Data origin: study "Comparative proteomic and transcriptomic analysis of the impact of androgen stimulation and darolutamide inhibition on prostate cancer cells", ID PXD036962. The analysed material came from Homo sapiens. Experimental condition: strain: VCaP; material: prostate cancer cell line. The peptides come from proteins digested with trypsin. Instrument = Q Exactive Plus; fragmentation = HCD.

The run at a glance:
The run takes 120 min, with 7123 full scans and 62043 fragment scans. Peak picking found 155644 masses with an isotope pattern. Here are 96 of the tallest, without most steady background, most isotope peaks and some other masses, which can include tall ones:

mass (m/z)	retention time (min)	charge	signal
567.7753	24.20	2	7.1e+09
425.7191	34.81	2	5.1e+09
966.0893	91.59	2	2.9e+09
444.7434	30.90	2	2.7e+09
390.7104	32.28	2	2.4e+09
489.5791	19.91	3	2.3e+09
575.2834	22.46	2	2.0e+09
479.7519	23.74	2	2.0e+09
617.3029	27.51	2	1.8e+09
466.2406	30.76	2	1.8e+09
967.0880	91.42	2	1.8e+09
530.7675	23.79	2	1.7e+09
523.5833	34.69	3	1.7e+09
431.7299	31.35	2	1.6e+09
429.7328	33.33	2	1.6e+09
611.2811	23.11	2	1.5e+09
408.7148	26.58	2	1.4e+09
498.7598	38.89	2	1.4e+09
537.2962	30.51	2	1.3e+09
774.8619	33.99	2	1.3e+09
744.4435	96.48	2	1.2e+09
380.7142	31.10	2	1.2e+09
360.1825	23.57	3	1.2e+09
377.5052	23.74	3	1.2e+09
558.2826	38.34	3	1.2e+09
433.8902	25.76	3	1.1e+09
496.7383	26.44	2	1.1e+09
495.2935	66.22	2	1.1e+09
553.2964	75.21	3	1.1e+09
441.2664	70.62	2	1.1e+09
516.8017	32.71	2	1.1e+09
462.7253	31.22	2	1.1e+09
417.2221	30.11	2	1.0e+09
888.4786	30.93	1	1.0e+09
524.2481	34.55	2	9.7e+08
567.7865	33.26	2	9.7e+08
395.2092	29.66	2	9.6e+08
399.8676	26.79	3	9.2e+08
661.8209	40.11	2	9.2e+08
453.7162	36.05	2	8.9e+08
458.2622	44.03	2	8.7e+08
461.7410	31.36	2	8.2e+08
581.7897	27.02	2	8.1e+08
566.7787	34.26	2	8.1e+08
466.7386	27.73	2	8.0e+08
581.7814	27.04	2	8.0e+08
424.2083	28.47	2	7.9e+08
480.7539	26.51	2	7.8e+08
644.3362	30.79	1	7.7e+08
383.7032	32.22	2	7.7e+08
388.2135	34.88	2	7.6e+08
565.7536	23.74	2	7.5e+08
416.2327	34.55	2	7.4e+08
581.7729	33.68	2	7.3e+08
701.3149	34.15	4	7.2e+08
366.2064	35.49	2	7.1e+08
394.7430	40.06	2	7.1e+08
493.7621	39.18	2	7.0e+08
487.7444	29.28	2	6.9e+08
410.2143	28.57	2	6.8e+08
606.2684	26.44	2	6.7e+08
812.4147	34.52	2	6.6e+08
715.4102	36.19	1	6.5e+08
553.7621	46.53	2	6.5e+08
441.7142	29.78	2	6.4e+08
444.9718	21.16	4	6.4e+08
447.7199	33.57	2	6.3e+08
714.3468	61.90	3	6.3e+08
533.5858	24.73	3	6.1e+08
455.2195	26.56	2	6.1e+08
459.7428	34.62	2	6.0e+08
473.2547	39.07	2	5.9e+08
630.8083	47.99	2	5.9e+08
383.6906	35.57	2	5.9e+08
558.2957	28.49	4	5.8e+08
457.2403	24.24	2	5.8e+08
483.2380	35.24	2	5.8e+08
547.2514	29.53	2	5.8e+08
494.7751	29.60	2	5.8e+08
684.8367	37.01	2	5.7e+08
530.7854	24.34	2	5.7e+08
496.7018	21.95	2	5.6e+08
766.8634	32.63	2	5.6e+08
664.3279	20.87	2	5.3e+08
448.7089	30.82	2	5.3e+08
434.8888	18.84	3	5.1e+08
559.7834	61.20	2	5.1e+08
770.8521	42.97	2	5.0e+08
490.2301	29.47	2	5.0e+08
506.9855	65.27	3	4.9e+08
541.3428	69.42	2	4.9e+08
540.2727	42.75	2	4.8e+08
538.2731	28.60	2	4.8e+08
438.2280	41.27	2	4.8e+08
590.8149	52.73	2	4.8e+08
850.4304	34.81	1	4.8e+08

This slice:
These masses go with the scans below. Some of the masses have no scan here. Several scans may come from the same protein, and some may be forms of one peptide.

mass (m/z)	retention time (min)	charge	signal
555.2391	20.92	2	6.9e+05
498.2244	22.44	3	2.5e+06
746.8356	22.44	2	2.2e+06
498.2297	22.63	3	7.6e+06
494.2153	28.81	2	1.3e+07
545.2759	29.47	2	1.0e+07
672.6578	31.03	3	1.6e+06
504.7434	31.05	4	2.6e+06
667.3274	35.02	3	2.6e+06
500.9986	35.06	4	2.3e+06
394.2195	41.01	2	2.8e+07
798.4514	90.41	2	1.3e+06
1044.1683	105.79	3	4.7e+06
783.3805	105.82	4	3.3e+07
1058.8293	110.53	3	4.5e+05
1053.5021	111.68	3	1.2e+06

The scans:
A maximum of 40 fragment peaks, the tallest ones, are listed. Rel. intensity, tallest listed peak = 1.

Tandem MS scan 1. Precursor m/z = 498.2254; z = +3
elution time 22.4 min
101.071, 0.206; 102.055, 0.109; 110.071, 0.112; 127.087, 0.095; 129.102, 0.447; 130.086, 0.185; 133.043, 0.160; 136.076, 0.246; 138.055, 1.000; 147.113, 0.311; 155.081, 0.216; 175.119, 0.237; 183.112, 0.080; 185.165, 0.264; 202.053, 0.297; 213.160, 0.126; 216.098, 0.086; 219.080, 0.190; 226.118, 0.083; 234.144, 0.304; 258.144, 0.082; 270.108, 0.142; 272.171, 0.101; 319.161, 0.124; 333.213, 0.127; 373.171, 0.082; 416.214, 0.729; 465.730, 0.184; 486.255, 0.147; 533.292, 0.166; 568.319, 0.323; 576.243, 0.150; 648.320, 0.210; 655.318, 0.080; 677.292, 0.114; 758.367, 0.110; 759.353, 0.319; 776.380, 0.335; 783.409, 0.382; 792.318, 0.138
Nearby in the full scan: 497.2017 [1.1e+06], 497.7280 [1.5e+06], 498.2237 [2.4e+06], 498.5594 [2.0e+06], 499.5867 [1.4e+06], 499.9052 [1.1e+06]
Fragment annotation: 147.113 y1; 319.161 y3; 416.214 y4; 576.243 y5; 677.292 y6; 792.318 y7; 258.144 b2; 373.171 b3; 486.255 b4; 129.102 y1-H2O; 130.086 y1-NH3; 270.108 int(PGD); 101.071 imm Q; 102.055 imm E; 133.043 imm C(cam)
First choice: KEDLSQDTC(+57.02)PGDK
Match confidence: high
Source protein: Zinc finger protein 264 (ZNF264, O43296)
Likely co-fragmented peptide: AM(+15.99)QDAEVSK/2 at m/z 497.73, with 219.080 b2; 234.144 y2; 333.213 y3; 533.292 y5; 648.320 y6; 776.380 y7

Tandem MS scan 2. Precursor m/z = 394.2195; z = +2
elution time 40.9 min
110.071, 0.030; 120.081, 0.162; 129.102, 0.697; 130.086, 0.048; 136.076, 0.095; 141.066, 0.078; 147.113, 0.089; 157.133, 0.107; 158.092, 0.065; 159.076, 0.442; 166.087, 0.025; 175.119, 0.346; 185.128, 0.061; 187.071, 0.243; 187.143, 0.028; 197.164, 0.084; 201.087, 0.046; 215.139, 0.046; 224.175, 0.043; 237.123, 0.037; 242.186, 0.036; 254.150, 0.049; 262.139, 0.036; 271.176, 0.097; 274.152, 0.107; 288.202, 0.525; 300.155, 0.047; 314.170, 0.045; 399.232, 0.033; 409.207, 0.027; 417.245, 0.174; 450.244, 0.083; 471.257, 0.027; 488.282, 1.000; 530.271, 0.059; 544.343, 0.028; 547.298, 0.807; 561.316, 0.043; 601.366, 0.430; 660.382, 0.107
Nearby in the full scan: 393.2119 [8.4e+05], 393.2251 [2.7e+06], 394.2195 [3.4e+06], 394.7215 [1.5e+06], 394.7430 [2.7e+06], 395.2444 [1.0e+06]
Fragment annotation: 175.119 y1; 288.202 y2; 417.245 y3; 488.282 y4; 601.366 y5; 187.071 b2; 300.155 b3; 158.092 y1-NH3; 271.176 y2-NH3; 399.232 y3-H2O; 471.257 y4-NH3; 159.076 a2; 157.133 int(AI-CO); 185.128 int(AI); 201.087 int(AE); 314.170 int(IAE)
First choice: DAIAEIR
Match confidence: high
Source protein: Cohesin subunit SA-1 (STAG1, Q8WVM7) (or a close relative)

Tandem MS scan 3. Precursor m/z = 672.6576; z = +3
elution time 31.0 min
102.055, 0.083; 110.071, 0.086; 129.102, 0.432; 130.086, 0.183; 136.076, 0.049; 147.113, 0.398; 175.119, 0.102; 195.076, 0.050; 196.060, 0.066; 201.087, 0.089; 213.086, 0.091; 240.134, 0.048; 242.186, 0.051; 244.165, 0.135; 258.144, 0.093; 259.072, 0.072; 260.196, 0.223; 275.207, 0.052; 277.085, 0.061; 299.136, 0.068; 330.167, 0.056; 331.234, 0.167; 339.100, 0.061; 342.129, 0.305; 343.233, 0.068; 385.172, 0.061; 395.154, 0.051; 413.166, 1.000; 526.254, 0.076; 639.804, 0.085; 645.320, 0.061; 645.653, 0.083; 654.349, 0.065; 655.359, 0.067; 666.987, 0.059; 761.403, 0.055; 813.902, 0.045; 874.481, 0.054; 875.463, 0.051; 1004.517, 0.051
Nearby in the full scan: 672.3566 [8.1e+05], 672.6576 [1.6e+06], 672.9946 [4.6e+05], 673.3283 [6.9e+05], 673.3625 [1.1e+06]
Fragment annotation: 147.113 y1; 761.403 y6; 874.481 y7; 813.902 y13++; 277.085 b2; 129.102 y1-H2O; 130.086 y1-NH3; 258.144 y2-H2O; 213.086 b2-CH4SO; 259.072 b2-H2O; 102.055 a1; 666.987 prec-NH3+++; 110.071 imm H
First choice: EM(+15.99)IEKDQDHLDKEIEK
Match confidence: fairly high
Source protein: p53 and DNA damage-regulated protein 1 (PDRG1, Q9NUG6)

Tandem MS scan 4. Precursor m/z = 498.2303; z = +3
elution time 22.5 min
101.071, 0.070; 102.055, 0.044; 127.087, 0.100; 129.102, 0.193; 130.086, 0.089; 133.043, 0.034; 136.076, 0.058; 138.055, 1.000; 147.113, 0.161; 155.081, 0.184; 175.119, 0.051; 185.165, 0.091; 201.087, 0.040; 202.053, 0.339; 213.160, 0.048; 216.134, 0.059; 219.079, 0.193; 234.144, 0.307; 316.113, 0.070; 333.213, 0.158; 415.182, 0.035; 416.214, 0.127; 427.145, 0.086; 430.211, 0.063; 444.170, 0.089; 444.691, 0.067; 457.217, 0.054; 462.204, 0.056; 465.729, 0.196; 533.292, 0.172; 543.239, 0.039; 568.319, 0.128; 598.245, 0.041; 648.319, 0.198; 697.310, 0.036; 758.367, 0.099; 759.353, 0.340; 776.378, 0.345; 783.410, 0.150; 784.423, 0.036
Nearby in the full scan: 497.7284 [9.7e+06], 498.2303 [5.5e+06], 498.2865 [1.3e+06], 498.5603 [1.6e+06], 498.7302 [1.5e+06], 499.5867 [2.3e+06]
Fragment annotation: 147.113 y1; 416.214 y4; 129.102 y1-H2O; 130.086 y1-NH3; 101.071 imm Q; 102.055 imm E; 133.043 imm C(cam)
First choice: KEDLSQDTC(+57.02)PGDK
Match confidence: low
Source protein: Zinc finger protein 264 (ZNF264, O43296), if the peptide is right
Likely co-fragmented peptide: AM(+15.99)QDAEVSK/2 at m/z 497.73, with 219.079 b2; 234.144 y2; 333.213 y3; 533.292 y5; 648.319 y6; 776.378 y7

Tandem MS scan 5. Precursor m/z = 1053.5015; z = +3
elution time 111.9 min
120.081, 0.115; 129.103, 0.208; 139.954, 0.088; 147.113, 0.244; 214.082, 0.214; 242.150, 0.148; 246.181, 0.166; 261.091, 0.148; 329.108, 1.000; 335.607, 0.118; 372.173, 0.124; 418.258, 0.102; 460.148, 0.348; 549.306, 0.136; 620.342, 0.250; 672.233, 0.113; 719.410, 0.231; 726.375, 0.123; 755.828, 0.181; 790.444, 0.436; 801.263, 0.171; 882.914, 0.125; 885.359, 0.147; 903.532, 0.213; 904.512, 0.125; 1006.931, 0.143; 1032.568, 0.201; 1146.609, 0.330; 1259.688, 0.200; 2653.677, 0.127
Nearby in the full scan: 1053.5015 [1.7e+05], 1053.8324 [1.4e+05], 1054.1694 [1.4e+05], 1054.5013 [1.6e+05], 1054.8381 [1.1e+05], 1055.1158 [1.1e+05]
Fragment annotation: 147.113 y1; 246.181 y2; 418.258 y4; 549.306 y5; 620.342 y6; 719.410 y7; 790.444 y8; 903.532 y9; 1032.568 y10; 1146.609 y11; 1259.688 y12; 214.082 b2; 329.108 b3; 460.148 b4; 755.828 b13++; 1006.931 b17++; 129.103 y1-H2O; 672.233 b6-H2O; 801.263 b7-H2O; 242.150 int(AVA); 261.091 int(ME); 372.173 int(LEE)
First choice: (+27.99)-GQDMETEAHQNKLEEMINELAVAMTAVK
Match confidence: fairly high
Source protein: Transmembrane emp24 domain-containing protein 2 (TMED2, Q15363)

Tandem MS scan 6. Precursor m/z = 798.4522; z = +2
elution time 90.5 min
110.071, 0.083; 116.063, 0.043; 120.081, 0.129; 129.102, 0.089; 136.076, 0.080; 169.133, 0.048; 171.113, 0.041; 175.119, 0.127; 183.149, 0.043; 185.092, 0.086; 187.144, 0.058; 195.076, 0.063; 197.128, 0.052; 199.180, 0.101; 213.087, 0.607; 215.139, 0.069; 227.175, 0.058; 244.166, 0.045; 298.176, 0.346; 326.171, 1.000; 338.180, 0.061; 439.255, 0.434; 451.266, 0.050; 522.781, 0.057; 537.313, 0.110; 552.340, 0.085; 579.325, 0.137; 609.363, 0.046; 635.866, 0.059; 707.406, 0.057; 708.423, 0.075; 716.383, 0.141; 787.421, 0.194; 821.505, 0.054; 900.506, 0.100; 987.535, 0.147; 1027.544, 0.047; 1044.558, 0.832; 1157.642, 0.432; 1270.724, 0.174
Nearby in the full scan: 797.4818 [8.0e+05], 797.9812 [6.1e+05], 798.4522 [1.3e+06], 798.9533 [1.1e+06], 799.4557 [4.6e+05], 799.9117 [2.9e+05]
Fragment annotation: 175.119 y1; 338.180 y2; 451.266 y3; 579.325 y4; 716.383 y5; 787.421 y6; 900.506 y7; 987.535 y8; 1044.558 y9; 522.781 y9++; 1157.642 y10; 1270.724 y11; 635.866 y11++; 213.087 b2; 326.171 b3; 439.255 b4; 552.340 b5; 609.363 b6; 195.076 b2-H2O; 185.092 a2; 298.176 a3; 171.113 int(LG); 199.180 int(IL-CO); 227.175 int(IL); 110.071 imm H; 136.076 imm Y
First choice: (+27.99)-SPILLGSLAHQIYR
Match confidence: fairly high
Source protein: 3-hydroxyisobutyrate dehydrogenase, mitochondrial (HIBADH, P31937)

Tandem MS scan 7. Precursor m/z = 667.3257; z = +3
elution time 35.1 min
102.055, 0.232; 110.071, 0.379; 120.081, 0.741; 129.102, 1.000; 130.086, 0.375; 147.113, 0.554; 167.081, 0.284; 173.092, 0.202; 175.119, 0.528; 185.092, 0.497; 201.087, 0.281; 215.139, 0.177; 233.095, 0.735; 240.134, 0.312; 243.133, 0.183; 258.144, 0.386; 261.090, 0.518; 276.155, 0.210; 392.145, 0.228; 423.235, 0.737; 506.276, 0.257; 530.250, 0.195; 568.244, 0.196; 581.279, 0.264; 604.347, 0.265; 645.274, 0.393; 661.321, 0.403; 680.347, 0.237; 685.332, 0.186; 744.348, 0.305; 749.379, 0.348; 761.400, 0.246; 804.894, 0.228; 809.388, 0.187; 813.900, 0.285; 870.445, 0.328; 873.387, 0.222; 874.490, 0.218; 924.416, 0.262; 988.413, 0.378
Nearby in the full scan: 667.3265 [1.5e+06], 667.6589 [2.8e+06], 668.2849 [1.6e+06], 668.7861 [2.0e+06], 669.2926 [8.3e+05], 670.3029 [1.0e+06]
Compared with scan 3, the neutral mass is about 16.00 Da lighter. The peaks in common include scan 3's y1, y6, y7 and y13++. Shifted by that mass: scan 3's b2 to 261.090.
Fragment annotation: 147.113 y1; 276.155 y2; 761.400 y6; 874.490 y7; 506.276 y8++; 685.332 y11++; 749.379 y12++; 813.900 y13++; 870.445 y14++; 261.090 b2; 129.102 y1-H2O; 130.086 y1-NH3; 258.144 y2-H2O; 804.894 y13-H2O++; 102.055 a1; 233.095 a2; 661.321 prec-H2O+++; 215.139 int(IE-CO); 243.133 int(IE); 110.071 imm H
First choice: EMIEKDQDHLDKEIEK
Match confidence: high
Source protein: p53 and DNA damage-regulated protein 1 (PDRG1, Q9NUG6)
Likely co-fragmented peptide: EAFDEVDM(+15.99)AHR/2 at m/z 668.28, with 175.119 y1; 201.087 b2; 530.250 y4; 645.274 y5; 744.348 y6; 873.387 y7; 988.413 y8

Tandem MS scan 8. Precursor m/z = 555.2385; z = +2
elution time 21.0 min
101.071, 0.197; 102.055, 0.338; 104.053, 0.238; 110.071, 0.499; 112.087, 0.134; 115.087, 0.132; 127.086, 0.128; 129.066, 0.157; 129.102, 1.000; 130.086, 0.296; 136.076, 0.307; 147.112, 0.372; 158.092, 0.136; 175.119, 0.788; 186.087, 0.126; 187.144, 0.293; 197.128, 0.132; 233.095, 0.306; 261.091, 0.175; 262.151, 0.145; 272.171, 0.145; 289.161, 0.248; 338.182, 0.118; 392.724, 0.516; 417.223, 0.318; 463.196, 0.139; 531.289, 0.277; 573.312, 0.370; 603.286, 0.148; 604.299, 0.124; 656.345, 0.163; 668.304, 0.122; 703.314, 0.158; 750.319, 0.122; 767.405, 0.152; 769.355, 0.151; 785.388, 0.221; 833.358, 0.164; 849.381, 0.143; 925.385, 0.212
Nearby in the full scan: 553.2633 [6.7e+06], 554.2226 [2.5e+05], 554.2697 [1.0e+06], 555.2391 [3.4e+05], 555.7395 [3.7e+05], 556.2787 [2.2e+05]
Fragment annotation: 175.119 y1; 289.161 y3; 417.223 y4; 573.312 y6; 849.381 y8; 261.091 b2; 158.092 y1-NH3; 656.345 y7-CH4SO; 703.314 y7-NH3; 785.388 y8-CH4SO; 233.095 a2; 101.071 imm Q; 102.055 imm E; 104.053 imm M; 112.087 imm R-NH3
First choice: MEEM(+15.99)GVQGGR
Match confidence: high
Source protein: Protein CASC3 (CASC3, O15234)

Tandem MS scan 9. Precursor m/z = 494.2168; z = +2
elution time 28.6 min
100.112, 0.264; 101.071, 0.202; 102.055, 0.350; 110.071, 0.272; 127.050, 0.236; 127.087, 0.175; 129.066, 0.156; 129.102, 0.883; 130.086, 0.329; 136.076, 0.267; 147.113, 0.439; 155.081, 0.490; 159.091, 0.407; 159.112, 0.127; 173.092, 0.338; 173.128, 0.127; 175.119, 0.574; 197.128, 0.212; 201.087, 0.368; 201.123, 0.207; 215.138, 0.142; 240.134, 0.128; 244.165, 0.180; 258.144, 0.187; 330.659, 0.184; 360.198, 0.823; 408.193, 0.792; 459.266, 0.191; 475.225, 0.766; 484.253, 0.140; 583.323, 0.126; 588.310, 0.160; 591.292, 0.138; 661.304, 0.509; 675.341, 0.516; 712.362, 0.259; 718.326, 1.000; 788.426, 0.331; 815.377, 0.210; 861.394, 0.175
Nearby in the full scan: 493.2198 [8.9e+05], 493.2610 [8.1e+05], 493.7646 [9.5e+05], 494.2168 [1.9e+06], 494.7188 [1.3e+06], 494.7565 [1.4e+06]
Fragment annotation: 175.119 y1; 475.225 y4; 661.304 y5; 102.055 imm E; 159.091 imm W
First choice: DPNWNGER
Match confidence: fairly high
Source protein: Protein CASC3 (CASC3, O15234)
Likely co-fragmented peptide: AELSEGQVR/2 at m/z 494.76, with 201.087 b2; 459.266 y4; 588.310 y5; 675.341 y6; 788.426 y7

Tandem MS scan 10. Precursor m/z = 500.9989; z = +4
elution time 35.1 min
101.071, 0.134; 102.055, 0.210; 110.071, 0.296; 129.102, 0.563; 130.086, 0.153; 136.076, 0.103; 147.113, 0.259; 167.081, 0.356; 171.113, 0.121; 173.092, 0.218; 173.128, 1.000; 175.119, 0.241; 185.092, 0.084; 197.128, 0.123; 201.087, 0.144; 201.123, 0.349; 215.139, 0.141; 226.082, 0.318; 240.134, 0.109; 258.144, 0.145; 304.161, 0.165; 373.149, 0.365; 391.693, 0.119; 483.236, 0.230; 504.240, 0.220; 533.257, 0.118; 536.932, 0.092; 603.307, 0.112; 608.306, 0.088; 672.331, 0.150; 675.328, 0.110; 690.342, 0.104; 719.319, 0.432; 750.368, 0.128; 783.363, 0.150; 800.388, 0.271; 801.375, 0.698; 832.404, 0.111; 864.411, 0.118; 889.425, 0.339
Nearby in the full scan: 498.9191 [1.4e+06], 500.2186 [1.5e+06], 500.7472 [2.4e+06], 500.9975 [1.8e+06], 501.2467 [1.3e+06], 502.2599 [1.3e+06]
Fragment annotation: 147.113 y1; 129.102 y1-H2O; 130.086 y1-NH3; 258.144 y2-H2O; 102.055 a1; 101.071 imm Q; 110.071 imm H
First choice: EMIEKDQDHLDKEIEK via the M+1 peak
Match confidence: low
Source protein: p53 and DNA damage-regulated protein 1 (PDRG1, Q9NUG6), if the peptide is right

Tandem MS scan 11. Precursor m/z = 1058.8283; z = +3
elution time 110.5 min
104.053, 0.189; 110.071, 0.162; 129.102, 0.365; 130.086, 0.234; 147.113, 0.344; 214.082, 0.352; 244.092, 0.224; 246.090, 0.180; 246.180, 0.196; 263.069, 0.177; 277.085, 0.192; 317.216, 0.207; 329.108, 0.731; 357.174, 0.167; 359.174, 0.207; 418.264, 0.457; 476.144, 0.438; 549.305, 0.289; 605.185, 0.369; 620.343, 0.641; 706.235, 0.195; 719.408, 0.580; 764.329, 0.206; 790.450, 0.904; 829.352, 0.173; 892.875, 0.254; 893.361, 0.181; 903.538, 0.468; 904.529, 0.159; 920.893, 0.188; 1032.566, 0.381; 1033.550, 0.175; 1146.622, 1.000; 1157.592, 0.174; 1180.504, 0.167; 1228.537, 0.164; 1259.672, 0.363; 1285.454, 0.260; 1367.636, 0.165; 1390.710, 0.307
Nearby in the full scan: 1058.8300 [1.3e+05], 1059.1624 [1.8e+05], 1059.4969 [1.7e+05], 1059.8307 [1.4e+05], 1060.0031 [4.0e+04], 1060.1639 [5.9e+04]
Against scan 5, the neutral mass is about 15.98 Da heavier. Recurring here: scan 5's y4, y5, y6, y7, y8, y9, y10 and y11.
Fragment annotation: 147.113 y1; 246.180 y2; 317.216 y3; 418.264 y4; 549.305 y5; 620.343 y6; 719.408 y7; 790.450 y8; 903.538 y9; 1032.566 y10; 1146.622 y11; 214.082 b2; 329.108 b3; 476.144 b4; 605.185 b5; 706.235 b6; 1285.454 b11; 892.875 b15++; 1228.537 b21++; 129.102 y1-H2O; 130.086 y1-NH3; 244.092 int(QD); 263.069 int(DM(+15.99)); 277.085 int(M(+15.99)E); 357.174 int(INE); 359.174 int(MIN); 104.053 imm M; 110.071 imm H
First choice: (+27.99)-GQDM(+15.99)ETEAHQNKLEEMINELAVAMTAVK
Match confidence: fairly high
Source protein: Transmembrane emp24 domain-containing protein 2 (TMED2, Q15363)

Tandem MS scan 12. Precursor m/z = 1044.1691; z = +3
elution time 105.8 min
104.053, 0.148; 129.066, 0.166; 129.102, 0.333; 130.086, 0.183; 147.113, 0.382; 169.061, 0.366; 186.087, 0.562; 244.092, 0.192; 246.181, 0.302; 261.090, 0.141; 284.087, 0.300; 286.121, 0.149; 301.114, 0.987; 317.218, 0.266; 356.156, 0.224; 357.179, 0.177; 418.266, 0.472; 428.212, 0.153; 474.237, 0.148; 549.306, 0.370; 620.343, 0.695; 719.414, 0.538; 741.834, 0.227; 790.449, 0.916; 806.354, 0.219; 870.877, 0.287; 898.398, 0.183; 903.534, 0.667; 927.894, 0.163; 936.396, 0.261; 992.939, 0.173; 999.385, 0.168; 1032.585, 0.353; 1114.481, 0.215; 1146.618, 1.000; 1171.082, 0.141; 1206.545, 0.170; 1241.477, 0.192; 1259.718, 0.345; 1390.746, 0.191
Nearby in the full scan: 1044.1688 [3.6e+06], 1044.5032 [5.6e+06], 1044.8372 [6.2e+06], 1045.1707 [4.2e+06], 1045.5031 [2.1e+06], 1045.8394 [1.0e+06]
Against scan 5, this peptide measures about 28.00 Da lighter. Shared peaks include scan 5's y4, y5, y6, y7, y8, y9, y10 and y11. Moved by the same mass, divided by the ion's charge: that scan's b2 to 186.087, b3 to 301.114, b13++ to 741.834, b17++ to 992.939.
Fragment annotation: 147.113 y1; 246.181 y2; 317.218 y3; 418.266 y4; 549.306 y5; 620.343 y6; 719.414 y7; 790.449 y8; 903.534 y9; 1032.585 y10; 1146.618 y11; 1390.746 y13; 186.087 b2; 301.114 b3; 999.385 b9; 1241.477 b11; 741.834 b13++; 806.354 b14++; 870.877 b15++; 936.396 b16++; 992.939 b17++; 1114.481 b19++; 1206.545 b21++; 129.102 y1-H2O; 130.086 y1-NH3; 169.061 b2-NH3; 284.087 b3-NH3; 244.092 int(QD); 261.090 int(ME); 357.179 int(INE); 428.212 int(NELA); 104.053 imm M
First choice: GQDMETEAHQNKLEEMINELAVAMTAVK
Match confidence: high
Source protein: Transmembrane emp24 domain-containing protein 2 (TMED2, Q15363)

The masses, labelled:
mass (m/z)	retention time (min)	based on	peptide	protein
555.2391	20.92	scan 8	MEEM(+15.99)GVQGGR	CASC3
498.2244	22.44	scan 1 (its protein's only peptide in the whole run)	KEDLSQDTC(+57.02)PGDK	ZNF264 (rests on one peptide)
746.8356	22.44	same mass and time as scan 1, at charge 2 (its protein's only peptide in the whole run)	KEDLSQDTC(+57.02)PGDK	ZNF264 (rests on one peptide)
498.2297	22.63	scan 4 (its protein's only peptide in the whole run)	KEDLSQDTC(+57.02)PGDK (uncertain)	ZNF264, if the peptide is right (rests on one peptide)
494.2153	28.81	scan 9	DPNWNGER	CASC3
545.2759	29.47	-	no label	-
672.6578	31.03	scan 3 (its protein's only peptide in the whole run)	EM(+15.99)IEKDQDHLDKEIEK	PDRG1 (rests on one peptide)
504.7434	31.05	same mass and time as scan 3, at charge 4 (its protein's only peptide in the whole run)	EM(+15.99)IEKDQDHLDKEIEK	PDRG1 (rests on one peptide)
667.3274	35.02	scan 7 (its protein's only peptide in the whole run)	EMIEKDQDHLDKEIEK	PDRG1 (rests on one peptide)
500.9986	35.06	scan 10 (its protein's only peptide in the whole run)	EMIEKDQDHLDKEIEK via the M+1 peak (uncertain)	PDRG1, if the peptide is right (rests on one peptide)
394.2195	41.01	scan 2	DAIAEIR	STAG1 (or a close relative)
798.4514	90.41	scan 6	(+27.99)-SPILLGSLAHQIYR	HIBADH
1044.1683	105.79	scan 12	GQDMETEAHQNKLEEMINELAVAMTAVK	TMED2
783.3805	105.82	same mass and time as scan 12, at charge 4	GQDMETEAHQNKLEEMINELAVAMTAVK	TMED2
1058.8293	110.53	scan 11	(+27.99)-GQDM(+15.99)ETEAHQNKLEEMINELAVAMTAVK	TMED2
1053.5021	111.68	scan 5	(+27.99)-GQDMETEAHQNKLEEMINELAVAMTAVK	TMED2

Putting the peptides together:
- Scans 8 and 9: 2 peptides of Protein CASC3 (CASC3, O15234). These scans cover residues 270-277 and 509-518 of its 703 residues.